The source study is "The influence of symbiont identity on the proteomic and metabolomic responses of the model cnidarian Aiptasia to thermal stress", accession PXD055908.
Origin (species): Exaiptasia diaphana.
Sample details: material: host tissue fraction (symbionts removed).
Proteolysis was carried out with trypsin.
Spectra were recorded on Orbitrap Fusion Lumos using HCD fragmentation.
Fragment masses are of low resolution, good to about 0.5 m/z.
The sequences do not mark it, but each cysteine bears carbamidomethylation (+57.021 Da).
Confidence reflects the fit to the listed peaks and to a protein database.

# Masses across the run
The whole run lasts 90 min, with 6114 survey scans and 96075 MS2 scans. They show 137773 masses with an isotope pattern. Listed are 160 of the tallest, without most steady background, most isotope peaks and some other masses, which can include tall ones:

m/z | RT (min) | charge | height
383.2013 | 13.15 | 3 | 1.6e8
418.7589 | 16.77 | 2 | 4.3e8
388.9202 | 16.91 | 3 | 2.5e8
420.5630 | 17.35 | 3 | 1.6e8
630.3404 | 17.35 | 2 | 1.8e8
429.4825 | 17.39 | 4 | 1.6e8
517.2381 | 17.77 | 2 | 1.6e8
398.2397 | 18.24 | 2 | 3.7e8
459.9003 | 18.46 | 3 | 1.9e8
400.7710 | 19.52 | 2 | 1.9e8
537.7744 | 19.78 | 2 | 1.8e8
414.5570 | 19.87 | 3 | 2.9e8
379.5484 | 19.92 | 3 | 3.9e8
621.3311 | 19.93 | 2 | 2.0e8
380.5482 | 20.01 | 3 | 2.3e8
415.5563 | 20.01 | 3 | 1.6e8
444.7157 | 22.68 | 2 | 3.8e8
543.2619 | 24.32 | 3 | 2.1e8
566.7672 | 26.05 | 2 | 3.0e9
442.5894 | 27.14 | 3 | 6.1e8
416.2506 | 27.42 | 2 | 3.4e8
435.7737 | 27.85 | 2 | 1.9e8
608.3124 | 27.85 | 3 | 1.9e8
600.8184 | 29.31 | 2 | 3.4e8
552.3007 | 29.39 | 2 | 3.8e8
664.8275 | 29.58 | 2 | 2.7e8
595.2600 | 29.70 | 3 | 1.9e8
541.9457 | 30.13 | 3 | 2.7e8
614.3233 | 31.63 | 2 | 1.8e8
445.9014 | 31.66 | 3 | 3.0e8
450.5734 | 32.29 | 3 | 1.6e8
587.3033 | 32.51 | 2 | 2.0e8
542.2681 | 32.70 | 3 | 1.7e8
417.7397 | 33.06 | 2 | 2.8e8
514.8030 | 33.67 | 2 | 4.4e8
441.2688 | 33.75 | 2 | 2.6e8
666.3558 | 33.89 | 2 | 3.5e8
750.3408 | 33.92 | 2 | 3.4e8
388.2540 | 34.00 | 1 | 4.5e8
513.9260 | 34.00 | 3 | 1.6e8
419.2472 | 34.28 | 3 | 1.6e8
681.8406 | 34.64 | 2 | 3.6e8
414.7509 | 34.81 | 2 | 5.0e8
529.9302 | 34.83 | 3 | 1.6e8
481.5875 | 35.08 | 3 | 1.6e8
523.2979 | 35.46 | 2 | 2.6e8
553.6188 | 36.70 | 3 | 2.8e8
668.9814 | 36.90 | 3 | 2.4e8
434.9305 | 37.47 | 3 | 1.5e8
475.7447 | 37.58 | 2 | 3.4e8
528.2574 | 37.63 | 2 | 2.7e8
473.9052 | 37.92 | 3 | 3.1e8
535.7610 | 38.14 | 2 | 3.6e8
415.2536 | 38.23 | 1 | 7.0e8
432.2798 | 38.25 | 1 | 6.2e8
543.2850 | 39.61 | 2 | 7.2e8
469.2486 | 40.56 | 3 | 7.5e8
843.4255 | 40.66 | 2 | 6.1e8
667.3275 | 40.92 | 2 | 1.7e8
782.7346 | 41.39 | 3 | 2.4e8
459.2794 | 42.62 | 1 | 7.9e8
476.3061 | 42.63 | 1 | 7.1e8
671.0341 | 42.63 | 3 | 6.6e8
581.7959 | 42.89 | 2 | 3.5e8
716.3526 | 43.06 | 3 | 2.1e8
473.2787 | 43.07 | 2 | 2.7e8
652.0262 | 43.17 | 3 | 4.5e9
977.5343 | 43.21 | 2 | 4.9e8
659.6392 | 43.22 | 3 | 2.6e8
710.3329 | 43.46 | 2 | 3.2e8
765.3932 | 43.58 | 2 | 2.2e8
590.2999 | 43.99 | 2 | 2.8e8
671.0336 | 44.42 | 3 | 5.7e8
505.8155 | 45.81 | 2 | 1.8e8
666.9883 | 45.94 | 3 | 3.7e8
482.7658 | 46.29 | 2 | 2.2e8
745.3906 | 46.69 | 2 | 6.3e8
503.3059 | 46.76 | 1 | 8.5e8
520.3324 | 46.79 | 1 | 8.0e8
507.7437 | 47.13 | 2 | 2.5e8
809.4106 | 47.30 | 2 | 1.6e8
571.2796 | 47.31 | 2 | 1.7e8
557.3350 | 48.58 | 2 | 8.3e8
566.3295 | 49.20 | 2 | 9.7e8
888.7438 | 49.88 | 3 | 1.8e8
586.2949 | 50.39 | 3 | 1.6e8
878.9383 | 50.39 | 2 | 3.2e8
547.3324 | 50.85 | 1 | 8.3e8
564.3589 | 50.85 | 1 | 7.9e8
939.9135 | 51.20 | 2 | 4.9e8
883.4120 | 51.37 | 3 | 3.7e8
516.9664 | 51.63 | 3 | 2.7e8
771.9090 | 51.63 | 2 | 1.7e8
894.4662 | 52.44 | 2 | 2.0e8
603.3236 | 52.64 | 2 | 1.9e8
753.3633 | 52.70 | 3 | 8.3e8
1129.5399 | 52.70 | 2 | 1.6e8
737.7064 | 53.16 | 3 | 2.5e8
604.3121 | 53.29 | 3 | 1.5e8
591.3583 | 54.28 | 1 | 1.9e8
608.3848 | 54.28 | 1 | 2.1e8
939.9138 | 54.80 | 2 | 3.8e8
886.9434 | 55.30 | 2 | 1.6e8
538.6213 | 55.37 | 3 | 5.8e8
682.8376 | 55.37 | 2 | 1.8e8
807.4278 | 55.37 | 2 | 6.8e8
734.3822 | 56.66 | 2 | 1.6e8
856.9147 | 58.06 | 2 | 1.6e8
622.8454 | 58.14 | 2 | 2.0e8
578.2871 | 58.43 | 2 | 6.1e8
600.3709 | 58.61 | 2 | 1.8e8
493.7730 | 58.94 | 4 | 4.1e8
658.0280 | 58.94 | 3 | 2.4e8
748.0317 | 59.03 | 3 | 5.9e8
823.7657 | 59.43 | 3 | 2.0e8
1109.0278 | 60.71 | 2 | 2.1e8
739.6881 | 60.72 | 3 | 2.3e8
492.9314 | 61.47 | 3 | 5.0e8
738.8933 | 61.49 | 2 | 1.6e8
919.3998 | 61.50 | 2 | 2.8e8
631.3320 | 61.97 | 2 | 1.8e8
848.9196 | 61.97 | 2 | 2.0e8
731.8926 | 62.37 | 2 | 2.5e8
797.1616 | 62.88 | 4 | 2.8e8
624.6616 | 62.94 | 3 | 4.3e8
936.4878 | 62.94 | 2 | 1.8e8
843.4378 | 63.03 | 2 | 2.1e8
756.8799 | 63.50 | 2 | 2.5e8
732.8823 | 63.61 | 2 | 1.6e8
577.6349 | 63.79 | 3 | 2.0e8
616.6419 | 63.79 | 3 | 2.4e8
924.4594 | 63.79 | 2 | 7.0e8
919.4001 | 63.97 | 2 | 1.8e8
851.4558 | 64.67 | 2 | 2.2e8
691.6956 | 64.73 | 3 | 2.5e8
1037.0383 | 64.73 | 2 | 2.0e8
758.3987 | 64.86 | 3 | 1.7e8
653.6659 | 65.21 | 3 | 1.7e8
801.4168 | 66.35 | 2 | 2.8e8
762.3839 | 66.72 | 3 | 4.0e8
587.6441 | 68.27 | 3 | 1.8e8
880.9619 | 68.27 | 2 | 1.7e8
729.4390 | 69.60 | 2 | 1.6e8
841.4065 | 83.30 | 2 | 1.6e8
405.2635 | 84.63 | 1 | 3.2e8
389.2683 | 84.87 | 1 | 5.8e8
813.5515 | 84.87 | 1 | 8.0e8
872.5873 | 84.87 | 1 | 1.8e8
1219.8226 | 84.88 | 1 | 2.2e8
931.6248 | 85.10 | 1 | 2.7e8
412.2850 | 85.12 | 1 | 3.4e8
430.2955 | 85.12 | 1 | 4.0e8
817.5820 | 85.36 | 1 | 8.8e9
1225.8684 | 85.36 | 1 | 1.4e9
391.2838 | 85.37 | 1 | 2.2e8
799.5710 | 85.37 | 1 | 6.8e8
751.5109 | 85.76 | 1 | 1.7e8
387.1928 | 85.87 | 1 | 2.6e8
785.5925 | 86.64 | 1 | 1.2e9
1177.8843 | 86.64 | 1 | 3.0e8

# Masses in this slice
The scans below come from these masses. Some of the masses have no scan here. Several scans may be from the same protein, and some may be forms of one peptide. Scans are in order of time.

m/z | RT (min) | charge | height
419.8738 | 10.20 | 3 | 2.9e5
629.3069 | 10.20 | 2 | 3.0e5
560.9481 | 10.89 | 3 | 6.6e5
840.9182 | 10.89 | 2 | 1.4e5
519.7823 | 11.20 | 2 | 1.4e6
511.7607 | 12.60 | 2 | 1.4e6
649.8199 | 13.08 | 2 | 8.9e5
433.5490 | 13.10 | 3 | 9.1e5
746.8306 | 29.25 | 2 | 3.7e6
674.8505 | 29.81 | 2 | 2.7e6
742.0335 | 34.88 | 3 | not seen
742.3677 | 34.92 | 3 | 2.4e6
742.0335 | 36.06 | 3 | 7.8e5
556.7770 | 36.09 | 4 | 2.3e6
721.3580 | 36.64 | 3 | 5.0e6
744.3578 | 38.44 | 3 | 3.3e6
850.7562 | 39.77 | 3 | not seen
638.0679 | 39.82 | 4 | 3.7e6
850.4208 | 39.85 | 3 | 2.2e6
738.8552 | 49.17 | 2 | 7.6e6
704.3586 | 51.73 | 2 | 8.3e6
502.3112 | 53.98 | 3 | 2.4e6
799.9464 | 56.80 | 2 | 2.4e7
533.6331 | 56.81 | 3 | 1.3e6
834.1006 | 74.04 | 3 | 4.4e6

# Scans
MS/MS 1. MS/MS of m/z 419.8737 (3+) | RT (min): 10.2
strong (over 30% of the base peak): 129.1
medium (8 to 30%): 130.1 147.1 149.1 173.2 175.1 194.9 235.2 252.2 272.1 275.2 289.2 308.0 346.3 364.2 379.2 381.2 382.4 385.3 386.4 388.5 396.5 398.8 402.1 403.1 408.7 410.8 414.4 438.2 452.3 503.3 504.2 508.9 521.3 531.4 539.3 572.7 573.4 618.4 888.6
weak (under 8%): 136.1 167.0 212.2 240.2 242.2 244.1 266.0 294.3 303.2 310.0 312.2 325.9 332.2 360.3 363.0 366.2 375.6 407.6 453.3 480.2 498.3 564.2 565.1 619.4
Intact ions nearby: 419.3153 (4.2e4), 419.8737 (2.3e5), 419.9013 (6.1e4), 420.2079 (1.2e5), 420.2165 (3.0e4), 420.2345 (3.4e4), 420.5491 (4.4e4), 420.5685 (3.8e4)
Explained peaks: 147.1 (y1), 275.2 (y2), 388.5 (y3), 194.9 (y3²⁺), 503.3 (y4), 618.4 (y5), 310.0 (y5²⁺), 360.3 (y6²⁺), 504.2 (y9²⁺), 572.7 (y10²⁺), 252.2 (b2), 381.2 (b3), 452.3 (b4), 539.3 (b5), 129.1 (y1-H2O), 364.2 (b3-NH3), 521.3 (b5-H2O), 453.3 (b4+i), 619.4 (y5+i)
Potential peptides:
- NHEASTDDLKK (near certain)
Source protein: Uncharacterized protein (A0A913YB00)

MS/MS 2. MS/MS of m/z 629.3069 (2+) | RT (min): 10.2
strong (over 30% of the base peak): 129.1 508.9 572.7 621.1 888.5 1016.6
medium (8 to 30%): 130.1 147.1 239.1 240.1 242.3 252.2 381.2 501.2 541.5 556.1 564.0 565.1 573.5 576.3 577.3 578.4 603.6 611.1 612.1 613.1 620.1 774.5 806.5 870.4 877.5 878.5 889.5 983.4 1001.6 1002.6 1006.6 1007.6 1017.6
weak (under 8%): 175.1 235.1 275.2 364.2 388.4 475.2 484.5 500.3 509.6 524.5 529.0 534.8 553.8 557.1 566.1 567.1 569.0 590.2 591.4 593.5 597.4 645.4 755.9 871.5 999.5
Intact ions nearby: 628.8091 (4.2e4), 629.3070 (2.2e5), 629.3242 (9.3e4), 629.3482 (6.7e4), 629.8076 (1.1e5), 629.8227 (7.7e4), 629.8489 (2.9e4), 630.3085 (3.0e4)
The same neutral mass as scan 1, at another charge and at about the same time. The peaks in common include that scan's b2, b3, y1, y2, y3 and y10²⁺.
Explained peaks: 147.1 (y1), 275.2 (y2), 388.4 (y3), 806.5 (y7), 877.5 (y8), 1006.6 (y9), 572.7 (y10²⁺), 252.2 (b2), 381.2 (b3), 870.4 (b8), 983.4 (b9), 129.1 (y1-H2O), 235.1 (b2-NH3), 364.2 (b3-NH3), 871.5 (b8+i), 878.5 (y8+i), 1007.6 (y9+i)
Potential peptides:
- NHEASTDDLKK (near certain)
Source protein: Uncharacterized protein (A0A913YB00)

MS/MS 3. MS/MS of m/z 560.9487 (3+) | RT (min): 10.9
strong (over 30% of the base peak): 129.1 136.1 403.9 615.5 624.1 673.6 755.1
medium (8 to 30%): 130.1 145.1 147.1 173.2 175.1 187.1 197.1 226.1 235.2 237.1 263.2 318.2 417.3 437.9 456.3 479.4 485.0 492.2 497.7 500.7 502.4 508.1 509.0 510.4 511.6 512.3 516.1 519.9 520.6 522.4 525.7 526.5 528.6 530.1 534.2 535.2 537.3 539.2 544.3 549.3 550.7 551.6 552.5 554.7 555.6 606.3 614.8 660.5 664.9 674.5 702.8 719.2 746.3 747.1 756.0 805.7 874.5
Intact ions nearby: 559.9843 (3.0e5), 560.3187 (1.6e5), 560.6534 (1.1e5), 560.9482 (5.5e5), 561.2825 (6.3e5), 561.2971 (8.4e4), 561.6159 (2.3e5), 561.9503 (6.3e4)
Explained peaks: 175.1 (y1), 417.3 (y3), 874.5 (y7), 437.9 (y7²⁺), 502.4 (y8²⁺), 624.1 (y10²⁺), 673.6 (y11²⁺), 755.1 (y12²⁺), 805.7 (y13²⁺), 173.2 (b2), 403.9 (b7²⁺), 318.2 (b3-H2O), 145.1 (a2), 136.1 (imm. Y)
Potential peptides:
- ATYVENETNNKNKR (near certain)
Source protein: Dolichyl-diphosphooligosaccharide--protein glycosyltransferase subunit 1 (A0A913YBF1)

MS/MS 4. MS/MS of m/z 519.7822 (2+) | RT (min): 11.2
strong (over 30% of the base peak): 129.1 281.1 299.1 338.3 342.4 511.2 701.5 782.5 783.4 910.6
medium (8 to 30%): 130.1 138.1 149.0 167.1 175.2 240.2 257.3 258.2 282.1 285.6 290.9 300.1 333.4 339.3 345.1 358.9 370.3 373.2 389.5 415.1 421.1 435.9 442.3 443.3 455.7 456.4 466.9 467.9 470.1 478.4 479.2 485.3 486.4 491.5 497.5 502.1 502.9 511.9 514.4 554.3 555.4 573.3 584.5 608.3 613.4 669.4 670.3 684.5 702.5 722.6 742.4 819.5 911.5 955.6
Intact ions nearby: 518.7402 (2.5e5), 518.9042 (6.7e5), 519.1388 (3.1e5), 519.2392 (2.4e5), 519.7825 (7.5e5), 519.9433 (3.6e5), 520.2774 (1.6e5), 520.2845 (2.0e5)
Explained peaks: 175.2 (y1), 338.3 (y2), 554.3 (y4), 669.4 (y5), 782.5 (y6), 910.6 (y7), 257.3 (b2), 370.3 (b3), 485.3 (b4), 701.5 (b6), 240.2 (b2-NH3), 342.4 (a3), 511.2 (precursor-H2O²⁺), 670.3 (y5+i), 702.5 (b6+i), 783.4 (y6+i), 911.5 (y7+i)
Potential peptides:
- KKLDTDYR (near certain)
Source protein: Dolichyl-diphosphooligosaccharide--protein glycosyltransferase subunit 1 (A0A913YBF1)

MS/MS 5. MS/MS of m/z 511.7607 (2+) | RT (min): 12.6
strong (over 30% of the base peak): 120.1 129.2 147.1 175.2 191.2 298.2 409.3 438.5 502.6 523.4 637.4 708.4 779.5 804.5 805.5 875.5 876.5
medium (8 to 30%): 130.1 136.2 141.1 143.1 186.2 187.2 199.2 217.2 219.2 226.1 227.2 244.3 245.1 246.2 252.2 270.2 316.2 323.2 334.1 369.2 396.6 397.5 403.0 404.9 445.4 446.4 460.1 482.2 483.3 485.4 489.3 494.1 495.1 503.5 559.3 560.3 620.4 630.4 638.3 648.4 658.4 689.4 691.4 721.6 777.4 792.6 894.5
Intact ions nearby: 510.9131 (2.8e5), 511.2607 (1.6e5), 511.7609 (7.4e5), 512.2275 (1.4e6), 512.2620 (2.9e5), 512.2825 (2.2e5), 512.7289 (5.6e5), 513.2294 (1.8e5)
Explained peaks: 147.1 (y1), 246.2 (y2), 445.4 (y4), 689.4 (y6), 804.5 (y7), 403.0 (y7²⁺), 875.5 (y8), 438.5 (y8²⁺), 219.2 (b2), 334.1 (b3), 777.4 (b7), 129.2 (y1-H2O), 316.2 (b3-H2O), 191.2 (a2), 560.3 (y5 or b5-H2O), 502.6 (precursor-H2O²⁺), 805.5 (y7+i)
Potential peptides:
- FADEDKAVK (near certain)
Source protein: Uncharacterized protein (A0A913YB00)

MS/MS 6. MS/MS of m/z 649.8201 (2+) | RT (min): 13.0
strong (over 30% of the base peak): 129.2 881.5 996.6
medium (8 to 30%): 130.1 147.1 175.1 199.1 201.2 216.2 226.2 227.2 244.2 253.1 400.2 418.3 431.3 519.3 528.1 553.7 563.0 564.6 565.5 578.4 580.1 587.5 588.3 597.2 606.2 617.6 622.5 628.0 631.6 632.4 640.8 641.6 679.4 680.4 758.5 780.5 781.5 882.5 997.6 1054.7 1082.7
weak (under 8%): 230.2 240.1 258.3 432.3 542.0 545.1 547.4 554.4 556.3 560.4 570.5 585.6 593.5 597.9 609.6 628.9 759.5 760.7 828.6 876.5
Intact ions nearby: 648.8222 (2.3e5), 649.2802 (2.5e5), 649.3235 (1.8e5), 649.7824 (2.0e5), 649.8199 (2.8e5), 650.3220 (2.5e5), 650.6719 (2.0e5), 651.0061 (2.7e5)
Explained peaks: 431.3 (y4), 578.4 (y5), 679.4 (y6), 780.5 (y7), 881.5 (y8), 996.6 (y9), 418.3 (b4), 519.3 (b5), 560.4 (y5-H2O), 400.2 (b4-H2O), 147.1 (a2), 175.1 (b2 or y1), 563.0 (y10²⁺ or b11²⁺), 640.8 (precursor-H2O²⁺), 781.5 (y7+i), 882.5 (y8+i), 997.6 (y9+i)
Potential peptides:
- SSKDTTTFANAR (near certain)
Source protein: Dolichyl-diphosphooligosaccharide--protein glycosyltransferase subunit 1 (A0A913YBF1)

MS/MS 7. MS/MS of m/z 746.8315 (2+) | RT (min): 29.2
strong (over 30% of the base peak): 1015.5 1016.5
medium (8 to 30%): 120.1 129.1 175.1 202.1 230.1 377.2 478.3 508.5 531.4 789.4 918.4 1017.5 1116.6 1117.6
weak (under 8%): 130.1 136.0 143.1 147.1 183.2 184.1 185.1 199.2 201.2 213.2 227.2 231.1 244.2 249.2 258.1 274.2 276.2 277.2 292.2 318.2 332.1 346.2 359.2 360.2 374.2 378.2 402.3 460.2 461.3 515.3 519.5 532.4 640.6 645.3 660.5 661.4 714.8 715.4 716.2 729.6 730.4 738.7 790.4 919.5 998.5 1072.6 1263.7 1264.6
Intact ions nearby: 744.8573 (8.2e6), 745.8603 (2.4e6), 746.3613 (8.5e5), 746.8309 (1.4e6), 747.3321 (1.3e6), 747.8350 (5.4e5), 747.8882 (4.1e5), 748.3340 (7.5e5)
Explained peaks: 175.1 (y1), 274.2 (y2), 402.3 (y3), 531.4 (y4), 660.5 (y5), 789.4 (y6), 918.4 (y7), 1015.5 (y8), 508.5 (y8²⁺), 1116.6 (y9), 1263.7 (y10), 230.1 (b2), 377.2 (b3), 478.3 (b4), 998.5 (y8-NH3), 213.2 (b2-NH3), 359.2 (b3-H2O), 460.2 (b4-H2O), 461.3 (b4-NH3), 202.1 (a2), 120.1 (imm. F), 378.2 (b3+i), 790.4 (y6+i), 919.5 (y7+i), 1016.5 (y8+i), 1117.6 (y9+i), 1264.6 (y10+i)
Potential peptides:
- NDFTPEEEEQVR (near certain)
Source protein: S-phase kinase-associated protein 1 (A0A913XG12)

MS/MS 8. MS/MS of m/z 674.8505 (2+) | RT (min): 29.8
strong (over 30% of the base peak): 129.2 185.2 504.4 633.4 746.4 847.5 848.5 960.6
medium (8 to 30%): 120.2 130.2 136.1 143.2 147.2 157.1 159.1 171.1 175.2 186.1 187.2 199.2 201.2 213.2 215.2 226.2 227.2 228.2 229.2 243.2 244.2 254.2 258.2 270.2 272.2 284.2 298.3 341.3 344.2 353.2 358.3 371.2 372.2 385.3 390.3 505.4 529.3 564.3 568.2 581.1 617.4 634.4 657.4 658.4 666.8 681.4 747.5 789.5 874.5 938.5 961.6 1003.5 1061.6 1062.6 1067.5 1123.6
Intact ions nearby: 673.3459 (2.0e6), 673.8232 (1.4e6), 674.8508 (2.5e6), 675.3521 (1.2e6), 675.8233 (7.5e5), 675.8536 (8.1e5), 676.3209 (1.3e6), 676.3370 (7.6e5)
Explained peaks: 147.2 (y1), 390.3 (y4), 504.4 (y5), 633.4 (y6), 746.4 (y7), 847.5 (y8), 960.6 (y9), 1061.6 (y10), 187.2 (b2), 129.2 (y1-H2O), 244.2 (y2-H2O), 270.2 (b3-H2O), 371.2 (b4-H2O), 159.1 (a2), 505.4 (y5+i), 634.4 (y6+i), 747.5 (y7+i), 848.5 (y8+i), 961.6 (y9+i), 1062.6 (y10+i)
Potential peptides:
- VSTTITLENAGDK (near certain)
Source protein: Dolichyl-diphosphooligosaccharide--protein glycosyltransferase subunit 1 (A0A913YBF1)

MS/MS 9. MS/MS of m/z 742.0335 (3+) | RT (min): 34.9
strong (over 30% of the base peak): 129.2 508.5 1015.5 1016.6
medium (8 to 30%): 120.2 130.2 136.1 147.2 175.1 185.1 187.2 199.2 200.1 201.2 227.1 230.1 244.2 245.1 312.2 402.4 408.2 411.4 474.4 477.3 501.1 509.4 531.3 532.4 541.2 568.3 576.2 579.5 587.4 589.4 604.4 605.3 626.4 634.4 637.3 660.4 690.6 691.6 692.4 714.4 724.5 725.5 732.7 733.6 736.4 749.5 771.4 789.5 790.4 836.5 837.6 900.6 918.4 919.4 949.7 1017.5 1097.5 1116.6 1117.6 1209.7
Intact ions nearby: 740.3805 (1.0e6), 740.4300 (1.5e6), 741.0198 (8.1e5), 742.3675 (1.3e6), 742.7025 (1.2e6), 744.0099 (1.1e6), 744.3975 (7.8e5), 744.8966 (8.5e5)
Compared with scan 7, the neutral mass is about 731.43 Da heavier. Recurring here: scan 7's y3, y4, y5, y6, y7, y8, y8²⁺ and y9. Shifted by that mass: scan 7's b4 to 1209.7 (b10 here).
Explained peaks: 175.1 (y1), 402.4 (y3), 531.3 (y4), 660.4 (y5), 789.5 (y6), 918.4 (y7), 1015.5 (y8), 508.5 (y8²⁺), 1116.6 (y9), 230.1 (b2), 604.4 (b5), 1209.7 (b10), 605.3 (b10²⁺), 771.4 (y6-H2O), 120.2 (imm. F), 790.4 (y6+i), 919.4 (y7+i), 1016.6 (y8+i), 1117.6 (y9+i)
Potential peptides:
- KTFNIKNDFTPEEEEQVR (near certain)
Source protein: S-phase kinase-associated protein 1 (A0A913XG12)

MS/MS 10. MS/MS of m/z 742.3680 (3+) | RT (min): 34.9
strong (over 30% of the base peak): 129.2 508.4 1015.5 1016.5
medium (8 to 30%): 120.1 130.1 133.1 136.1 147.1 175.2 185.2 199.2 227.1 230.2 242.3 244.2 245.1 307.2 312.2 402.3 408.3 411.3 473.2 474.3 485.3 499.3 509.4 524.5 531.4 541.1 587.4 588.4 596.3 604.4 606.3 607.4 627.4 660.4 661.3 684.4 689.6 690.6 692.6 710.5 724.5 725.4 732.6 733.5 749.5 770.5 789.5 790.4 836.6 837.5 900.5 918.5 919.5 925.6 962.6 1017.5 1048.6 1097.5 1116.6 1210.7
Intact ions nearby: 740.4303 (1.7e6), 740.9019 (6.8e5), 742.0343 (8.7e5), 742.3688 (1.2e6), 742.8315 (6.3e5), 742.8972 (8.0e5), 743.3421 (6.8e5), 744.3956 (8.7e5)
Explained peaks: 175.2 (y1), 402.3 (y3), 531.4 (y4), 660.4 (y5), 789.5 (y6), 918.5 (y7), 1015.5 (y8), 508.4 (y8²⁺), 1116.6 (y9), 1048.6 (y17²⁺), 230.2 (b2), 604.4 (b5), 732.6 (b6), 900.5 (y7-H2O), 596.3 (b10-H2O²⁺), 120.1 (imm. F), 790.4 (y6+i), 919.5 (y7+i), 1016.5 (y8+i)
Potential peptides:
- KTFNIKNDFTPEEEEQVR as its M+1 isotope (near certain)
Source protein: S-phase kinase-associated protein 1 (A0A913XG12)

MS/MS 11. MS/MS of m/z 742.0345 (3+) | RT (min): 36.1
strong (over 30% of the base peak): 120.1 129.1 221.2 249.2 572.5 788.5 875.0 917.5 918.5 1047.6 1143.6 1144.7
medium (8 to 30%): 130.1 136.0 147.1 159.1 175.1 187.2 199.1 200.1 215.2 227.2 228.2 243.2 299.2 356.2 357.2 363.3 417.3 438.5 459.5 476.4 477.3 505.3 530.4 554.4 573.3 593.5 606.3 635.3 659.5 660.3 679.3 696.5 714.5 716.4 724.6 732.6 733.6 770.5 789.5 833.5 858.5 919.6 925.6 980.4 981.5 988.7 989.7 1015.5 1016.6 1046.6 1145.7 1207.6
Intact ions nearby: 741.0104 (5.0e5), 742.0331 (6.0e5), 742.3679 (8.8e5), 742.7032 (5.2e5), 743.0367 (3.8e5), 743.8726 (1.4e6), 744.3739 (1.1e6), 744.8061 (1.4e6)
Explained peaks: 147.1 (y1), 530.4 (y4), 659.5 (y5), 788.5 (y6), 917.5 (y7), 459.5 (y7²⁺), 1046.6 (y8), 1143.6 (y9), 572.5 (y9²⁺), 696.5 (y11²⁺), 875.0 (y14²⁺), 988.7 (y16²⁺), 249.2 (b2), 363.3 (b3), 476.4 (b4), 833.5 (b7), 417.3 (b7²⁺), 980.4 (b8), 129.1 (y1-H2O), 770.5 (y6-H2O), 221.2 (a2), 120.1 (imm. F), 789.5 (y6+i), 918.5 (y7+i), 1144.7 (y9+i)
Potential peptides:
- TFNIKNDFTPEEEEQVRK (near certain)
Source protein: S-phase kinase-associated protein 1 (A0A913XG12)

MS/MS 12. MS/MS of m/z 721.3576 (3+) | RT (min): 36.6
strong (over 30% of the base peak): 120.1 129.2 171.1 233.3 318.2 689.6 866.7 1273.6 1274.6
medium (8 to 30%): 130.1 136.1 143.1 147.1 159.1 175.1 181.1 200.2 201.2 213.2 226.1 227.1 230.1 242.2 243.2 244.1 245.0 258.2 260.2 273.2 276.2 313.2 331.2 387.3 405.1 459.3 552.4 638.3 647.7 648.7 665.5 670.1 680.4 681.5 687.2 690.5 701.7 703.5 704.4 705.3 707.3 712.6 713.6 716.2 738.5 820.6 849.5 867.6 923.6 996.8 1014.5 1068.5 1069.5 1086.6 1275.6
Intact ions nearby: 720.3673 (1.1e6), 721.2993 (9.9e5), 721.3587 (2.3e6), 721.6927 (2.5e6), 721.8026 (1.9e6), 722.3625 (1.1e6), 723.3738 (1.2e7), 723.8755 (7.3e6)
Explained peaks: 147.1 (y1), 260.2 (y2), 459.3 (y4), 703.5 (y6), 1273.6 (y11), 701.7 (y12²⁺), 866.7 (y16²⁺), 996.8 (y18²⁺), 171.1 (b2), 318.2 (b3), 129.2 (y1-H2O), 242.2 (y2-H2O), 143.1 (a2), 120.1 (imm. F), 1274.6 (y11+i)
Potential peptides:
- VAFISATAKPENDDEDAQLK (near certain)
Source protein: Dolichyl-diphosphooligosaccharide--protein glycosyltransferase subunit 1 (A0A913YBF1)

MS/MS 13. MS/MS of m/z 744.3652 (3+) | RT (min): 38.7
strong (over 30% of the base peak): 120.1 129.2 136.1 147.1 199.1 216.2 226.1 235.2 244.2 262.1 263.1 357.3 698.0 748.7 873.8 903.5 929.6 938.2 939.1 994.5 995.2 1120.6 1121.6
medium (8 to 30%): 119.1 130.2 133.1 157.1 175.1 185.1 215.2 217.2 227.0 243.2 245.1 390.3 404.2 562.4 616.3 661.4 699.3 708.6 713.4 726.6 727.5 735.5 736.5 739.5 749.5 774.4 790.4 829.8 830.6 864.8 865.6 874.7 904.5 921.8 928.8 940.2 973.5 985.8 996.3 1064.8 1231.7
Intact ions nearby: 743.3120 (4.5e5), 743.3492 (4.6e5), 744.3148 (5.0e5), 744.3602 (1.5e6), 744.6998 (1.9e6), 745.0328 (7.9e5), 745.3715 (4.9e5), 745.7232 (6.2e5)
Explained peaks: 147.1 (y1), 262.1 (y2), 390.3 (y3), 562.4 (y5), 661.4 (y6), 903.5 (y8), 1231.7 (y11), 616.3 (y11²⁺), 698.0 (y12²⁺), 748.7 (y13²⁺), 873.8 (y15²⁺), 938.2 (y16²⁺), 994.5 (y17²⁺), 244.2 (b2), 357.3 (b3), 921.8 (b16²⁺), 129.2 (y1-H2O), 739.5 (y13-H2O²⁺), 226.1 (b2-H2O), 216.2 (a2), 985.8 (b17²⁺ or y17-H2O²⁺), 136.1 (imm. Y), 904.5 (y8+i)
Potential peptides:
- NELESYTYSLKNQVGDKDK (near certain)
Source protein: Uncharacterized protein (A0A913YB00)

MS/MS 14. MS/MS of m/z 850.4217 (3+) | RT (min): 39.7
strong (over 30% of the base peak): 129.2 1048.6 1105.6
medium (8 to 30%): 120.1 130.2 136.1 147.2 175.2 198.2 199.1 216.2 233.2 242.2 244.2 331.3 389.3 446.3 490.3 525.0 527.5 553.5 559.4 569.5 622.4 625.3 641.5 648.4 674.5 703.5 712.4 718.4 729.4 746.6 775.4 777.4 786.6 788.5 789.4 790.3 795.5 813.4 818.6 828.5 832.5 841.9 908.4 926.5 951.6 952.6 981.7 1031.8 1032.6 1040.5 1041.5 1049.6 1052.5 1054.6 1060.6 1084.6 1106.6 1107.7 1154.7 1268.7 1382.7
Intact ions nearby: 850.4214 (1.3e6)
Explained peaks: 147.2 (y1), 331.3 (y3), 446.3 (y4), 559.4 (y5), 674.5 (y6), 788.5 (y7), 951.6 (y8), 1048.6 (y9), 525.0 (y9²⁺), 1105.6 (y10), 553.5 (y10²⁺), 1268.7 (y11), 1382.7 (y12), 1154.7 (y21²⁺), 242.2 (b2), 1054.6 (b10), 641.5 (b12²⁺), 1052.5 (b19²⁺), 129.2 (y1-H2O), 136.1 (imm. Y), 952.6 (y8+i), 1049.6 (y9+i), 1106.6 (y10+i)
Potential peptides:
- LKPSSHSESTINYGPYNDIDALK (near certain)
Source protein: Dolichyl-diphosphooligosaccharide--protein glycosyltransferase subunit 1 (A0A913YBF1)

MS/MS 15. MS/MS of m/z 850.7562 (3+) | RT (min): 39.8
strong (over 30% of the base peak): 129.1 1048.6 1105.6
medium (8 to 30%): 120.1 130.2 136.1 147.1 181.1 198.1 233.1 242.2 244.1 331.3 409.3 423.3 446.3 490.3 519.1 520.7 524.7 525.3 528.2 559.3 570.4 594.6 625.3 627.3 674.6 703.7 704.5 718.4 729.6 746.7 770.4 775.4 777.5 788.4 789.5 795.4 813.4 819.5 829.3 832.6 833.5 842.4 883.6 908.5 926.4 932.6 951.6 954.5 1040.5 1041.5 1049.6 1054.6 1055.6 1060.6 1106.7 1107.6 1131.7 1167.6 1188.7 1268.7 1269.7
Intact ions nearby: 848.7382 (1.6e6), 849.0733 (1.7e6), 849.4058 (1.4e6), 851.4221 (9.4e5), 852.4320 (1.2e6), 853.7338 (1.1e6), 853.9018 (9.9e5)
Explained peaks: 147.1 (y1), 331.3 (y3), 446.3 (y4), 559.3 (y5), 788.4 (y7), 951.6 (y8), 1048.6 (y9), 1105.6 (y10), 1268.7 (y11), 842.4 (y15²⁺), 242.2 (b2), 1054.6 (b10), 1167.6 (b11), 129.1 (y1-H2O), 409.3 (b4-NH3), 770.4 (y7-H2O or y21³⁺), 136.1 (imm. Y), 789.5 (y7+i), 1049.6 (y9+i), 1106.7 (y10+i), 1269.7 (y11+i)
Potential peptides:
- LKPSSHSESTINYGPYNDIDALK as its M+1 isotope (near certain)
Source protein: Dolichyl-diphosphooligosaccharide--protein glycosyltransferase subunit 1 (A0A913YBF1)

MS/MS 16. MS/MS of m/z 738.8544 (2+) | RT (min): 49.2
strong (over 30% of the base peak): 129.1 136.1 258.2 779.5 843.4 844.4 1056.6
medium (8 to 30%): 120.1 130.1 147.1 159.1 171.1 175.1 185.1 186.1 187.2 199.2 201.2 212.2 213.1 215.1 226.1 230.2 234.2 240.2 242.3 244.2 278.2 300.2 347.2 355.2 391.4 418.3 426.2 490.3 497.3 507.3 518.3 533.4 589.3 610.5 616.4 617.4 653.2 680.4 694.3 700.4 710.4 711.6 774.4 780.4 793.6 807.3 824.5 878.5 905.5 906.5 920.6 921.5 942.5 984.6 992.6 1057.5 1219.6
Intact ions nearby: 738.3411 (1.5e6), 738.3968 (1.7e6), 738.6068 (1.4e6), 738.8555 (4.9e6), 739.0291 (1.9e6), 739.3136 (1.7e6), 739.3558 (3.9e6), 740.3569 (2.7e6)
Explained peaks: 147.1 (y1), 234.2 (y2), 347.2 (y3), 418.3 (y4), 533.4 (y5), 680.4 (y6), 843.4 (y7), 942.5 (y8), 1056.6 (y9), 1219.6 (y10), 610.5 (y10²⁺), 258.2 (b3), 129.1 (y1-H2O), 240.2 (b3-H2O), 518.3 (b5-NH3), 616.4 (b6-H2O), 617.4 (b6-NH3), 779.5 (b7-H2O), 230.2 (a3), 507.3 (a5), 136.1 (imm. Y), 844.4 (y7+i), 1057.5 (y9+i)
Potential peptides:
- SGLYNVYM(+15.99)DAISK (near certain)
Source protein: Dolichyl-diphosphooligosaccharide--protein glycosyltransferase subunit 1 (A0A913YBF1)

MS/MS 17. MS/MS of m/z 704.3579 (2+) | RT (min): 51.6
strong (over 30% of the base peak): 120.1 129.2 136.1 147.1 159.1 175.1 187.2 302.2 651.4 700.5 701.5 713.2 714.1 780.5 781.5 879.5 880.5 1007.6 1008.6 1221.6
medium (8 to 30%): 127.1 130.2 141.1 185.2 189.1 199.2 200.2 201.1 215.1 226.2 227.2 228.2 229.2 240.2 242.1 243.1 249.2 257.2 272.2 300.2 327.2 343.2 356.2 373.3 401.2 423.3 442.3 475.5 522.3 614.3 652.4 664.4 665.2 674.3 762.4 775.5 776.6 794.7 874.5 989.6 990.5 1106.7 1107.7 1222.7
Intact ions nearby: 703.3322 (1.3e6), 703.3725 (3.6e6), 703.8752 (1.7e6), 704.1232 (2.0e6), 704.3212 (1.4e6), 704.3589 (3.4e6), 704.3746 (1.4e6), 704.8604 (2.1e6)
Explained peaks: 175.1 (y1), 423.3 (y3), 522.3 (y4), 651.4 (y5), 780.5 (y6), 879.5 (y7), 1007.6 (y8), 1106.7 (y9), 1221.6 (y10), 187.2 (b2), 302.2 (b3), 401.2 (b4), 762.4 (y6-H2O), 989.6 (y8-H2O), 159.1 (a2), 373.3 (a4), 120.1 (imm. F), 781.5 (y6+i), 880.5 (y7+i), 1008.6 (y8+i), 1107.7 (y9+i), 1222.7 (y10+i)
Potential peptides:
- SVDVQVEEVFTR (near certain)
Source protein: Dolichyl-diphosphooligosaccharide--protein glycosyltransferase subunit 1 (A0A913YBF1)

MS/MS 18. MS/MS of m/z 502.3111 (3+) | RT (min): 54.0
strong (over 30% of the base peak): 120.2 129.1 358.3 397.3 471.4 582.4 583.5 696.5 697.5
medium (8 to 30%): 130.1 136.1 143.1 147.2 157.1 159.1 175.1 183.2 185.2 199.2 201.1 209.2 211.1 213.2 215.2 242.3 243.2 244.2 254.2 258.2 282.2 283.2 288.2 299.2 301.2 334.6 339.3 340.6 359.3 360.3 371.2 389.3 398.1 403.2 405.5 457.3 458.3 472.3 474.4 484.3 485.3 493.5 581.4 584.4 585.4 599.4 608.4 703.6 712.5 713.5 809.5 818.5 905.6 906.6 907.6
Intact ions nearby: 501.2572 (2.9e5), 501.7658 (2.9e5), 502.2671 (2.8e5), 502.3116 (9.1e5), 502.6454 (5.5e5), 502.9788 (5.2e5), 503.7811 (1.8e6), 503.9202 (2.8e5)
Explained peaks: 147.2 (y1), 301.2 (y3), 358.3 (y4), 471.4 (y5), 599.4 (y6), 712.5 (y7), 809.5 (y8), 405.5 (y8²⁺), 703.6 (y13²⁺), 213.2 (b2), 583.5 (b5), 696.5 (b6), 397.3 (b7²⁺), 906.6 (b8), 129.1 (y1-H2O), 581.4 (y6-H2O), 582.4 (y6-NH3), 185.2 (b3²⁺ or a2), 359.3 (y4+i), 472.3 (y5+i), 584.4 (b5+i), 697.5 (b6+i), 713.5 (y7+i), 907.6 (b8+i)
Potential peptides:
- VLRVDLPLQLGPGK (near certain)
Source protein: Dolichyl-diphosphooligosaccharide--protein glycosyltransferase subunit 1 (A0A913YBF1)

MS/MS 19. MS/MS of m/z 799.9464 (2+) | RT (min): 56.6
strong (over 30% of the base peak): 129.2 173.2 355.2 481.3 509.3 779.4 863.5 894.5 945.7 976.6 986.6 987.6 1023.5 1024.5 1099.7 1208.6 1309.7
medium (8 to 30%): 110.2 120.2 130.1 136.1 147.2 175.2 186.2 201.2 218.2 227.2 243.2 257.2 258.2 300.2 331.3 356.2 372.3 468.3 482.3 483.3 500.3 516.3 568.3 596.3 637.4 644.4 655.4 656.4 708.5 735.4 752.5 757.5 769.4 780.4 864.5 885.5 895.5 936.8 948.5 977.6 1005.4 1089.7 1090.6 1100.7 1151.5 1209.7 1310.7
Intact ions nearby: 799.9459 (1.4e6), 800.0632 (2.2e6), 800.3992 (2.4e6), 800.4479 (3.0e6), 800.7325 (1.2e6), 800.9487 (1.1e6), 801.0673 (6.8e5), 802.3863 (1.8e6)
Explained peaks: 147.2 (y1), 218.2 (y2), 331.3 (y3), 516.3 (y5), 644.4 (y6), 757.5 (y7), 885.5 (y8), 986.6 (y9), 1099.7 (y10), 201.2 (b2), 258.2 (b3), 372.3 (b4), 500.3 (b5), 129.2 (y1-H2O), 355.2 (b4-NH3), 483.3 (b5-NH3), 596.3 (b6-NH3), 173.2 (a2), 356.2 (b4-NH3+i), 987.6 (y9+i), 1100.7 (y10+i)
Potential peptides:
- SIGNQITQLQNALAK (near certain)
Source protein: Dolichyl-diphosphooligosaccharide--protein glycosyltransferase subunit 1 (A0A913YBF1)

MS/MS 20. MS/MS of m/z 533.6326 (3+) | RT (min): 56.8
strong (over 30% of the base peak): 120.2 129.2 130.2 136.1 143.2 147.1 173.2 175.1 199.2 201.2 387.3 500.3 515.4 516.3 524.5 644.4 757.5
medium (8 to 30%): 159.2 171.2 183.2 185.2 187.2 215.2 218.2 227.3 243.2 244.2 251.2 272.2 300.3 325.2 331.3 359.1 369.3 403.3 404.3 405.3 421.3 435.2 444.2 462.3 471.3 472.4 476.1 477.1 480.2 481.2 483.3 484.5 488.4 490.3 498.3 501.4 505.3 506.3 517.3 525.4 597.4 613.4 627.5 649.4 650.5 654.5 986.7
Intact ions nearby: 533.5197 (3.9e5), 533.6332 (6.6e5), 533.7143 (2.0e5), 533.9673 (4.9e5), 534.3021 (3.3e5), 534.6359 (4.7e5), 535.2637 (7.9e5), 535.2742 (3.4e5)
The same neutral mass as scan 19, at another charge and at about the same time. The peaks in common include that scan's b5, y1, y2, y3, y5, y6, y7 and y9.
Explained peaks: 147.1 (y1), 218.2 (y2), 331.3 (y3), 516.3 (y5), 644.4 (y6), 757.5 (y7), 986.7 (y9), 201.2 (b2), 500.3 (b5), 613.4 (b6), 129.2 (y1-H2O), 498.3 (y5-H2O), 183.2 (b2-H2O), 173.2 (a2), 517.3 (y5+i)
Potential peptides:
- SIGNQITQLQNALAK (near certain)
Source protein: Dolichyl-diphosphooligosaccharide--protein glycosyltransferase subunit 1 (A0A913YBF1)

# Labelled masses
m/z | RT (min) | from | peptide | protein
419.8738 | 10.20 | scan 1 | NHEASTDDLKK | Uncharacterized protein (A0A913YB00)
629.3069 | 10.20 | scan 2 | NHEASTDDLKK | Uncharacterized protein (A0A913YB00)
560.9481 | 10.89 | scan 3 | ATYVENETNNKNKR | Dolichyl-diphosphooligosaccharide--protein glycosyltransferase subunit 1 (A0A913YBF1)
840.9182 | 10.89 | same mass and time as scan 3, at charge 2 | ATYVENETNNKNKR | Dolichyl-diphosphooligosaccharide--protein glycosyltransferase subunit 1 (A0A913YBF1)
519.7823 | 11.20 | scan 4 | KKLDTDYR | Dolichyl-diphosphooligosaccharide--protein glycosyltransferase subunit 1 (A0A913YBF1)
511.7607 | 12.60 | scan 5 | FADEDKAVK | Uncharacterized protein (A0A913YB00)
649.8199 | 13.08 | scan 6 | SSKDTTTFANAR | Dolichyl-diphosphooligosaccharide--protein glycosyltransferase subunit 1 (A0A913YBF1)
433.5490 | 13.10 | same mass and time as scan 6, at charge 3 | SSKDTTTFANAR | Dolichyl-diphosphooligosaccharide--protein glycosyltransferase subunit 1 (A0A913YBF1)
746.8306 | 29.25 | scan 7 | NDFTPEEEEQVR | S-phase kinase-associated protein 1 (A0A913XG12)
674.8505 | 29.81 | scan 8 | VSTTITLENAGDK | Dolichyl-diphosphooligosaccharide--protein glycosyltransferase subunit 1 (A0A913YBF1)
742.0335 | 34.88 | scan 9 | KTFNIKNDFTPEEEEQVR | S-phase kinase-associated protein 1 (A0A913XG12)
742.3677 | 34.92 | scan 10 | KTFNIKNDFTPEEEEQVR as its M+1 isotope | S-phase kinase-associated protein 1 (A0A913XG12)
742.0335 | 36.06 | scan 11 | TFNIKNDFTPEEEEQVRK | S-phase kinase-associated protein 1 (A0A913XG12)
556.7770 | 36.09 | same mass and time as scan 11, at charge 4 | TFNIKNDFTPEEEEQVRK | S-phase kinase-associated protein 1 (A0A913XG12)
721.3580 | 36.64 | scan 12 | VAFISATAKPENDDEDAQLK | Dolichyl-diphosphooligosaccharide--protein glycosyltransferase subunit 1 (A0A913YBF1)
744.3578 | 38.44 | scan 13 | NELESYTYSLKNQVGDKDK | Uncharacterized protein (A0A913YB00)
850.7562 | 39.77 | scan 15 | LKPSSHSESTINYGPYNDIDALK as its M+1 isotope | Dolichyl-diphosphooligosaccharide--protein glycosyltransferase subunit 1 (A0A913YBF1)
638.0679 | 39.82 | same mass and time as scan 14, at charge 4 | LKPSSHSESTINYGPYNDIDALK | Dolichyl-diphosphooligosaccharide--protein glycosyltransferase subunit 1 (A0A913YBF1)
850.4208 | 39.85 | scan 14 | LKPSSHSESTINYGPYNDIDALK | Dolichyl-diphosphooligosaccharide--protein glycosyltransferase subunit 1 (A0A913YBF1)
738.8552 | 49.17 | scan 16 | SGLYNVYM(+15.99)DAISK | Dolichyl-diphosphooligosaccharide--protein glycosyltransferase subunit 1 (A0A913YBF1)
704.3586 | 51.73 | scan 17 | SVDVQVEEVFTR | Dolichyl-diphosphooligosaccharide--protein glycosyltransferase subunit 1 (A0A913YBF1)
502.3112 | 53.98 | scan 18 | VLRVDLPLQLGPGK | Dolichyl-diphosphooligosaccharide--protein glycosyltransferase subunit 1 (A0A913YBF1)
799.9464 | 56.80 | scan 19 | SIGNQITQLQNALAK | Dolichyl-diphosphooligosaccharide--protein glycosyltransferase subunit 1 (A0A913YBF1)
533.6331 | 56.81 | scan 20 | SIGNQITQLQNALAK | Dolichyl-diphosphooligosaccharide--protein glycosyltransferase subunit 1 (A0A913YBF1)
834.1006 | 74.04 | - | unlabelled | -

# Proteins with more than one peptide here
- Scans 1, 2, 5 and 13: 3 peptides of Uncharacterized protein (A0A913YB00). These scans cover residues 558-566, 573-591 and 618-628 of its 676 residues.
- Scans 3, 4, 6, 8, 12, 14, 15, 16, 17, 18, 19 and 20: 10 peptides of Dolichyl-diphosphooligosaccharide--protein glycosyltransferase subunit 1 (A0A913YBF1). These scans cover residues 48-60, 77-96, 110-135, 186-208, 486-498, 501-535 and 576-589 of its 603 residues.
- Scans 7, 9, 10 and 11: 3 peptides of S-phase kinase-associated protein 1 (A0A913XG12). These scans cover residues 136-154 of its 162 residues.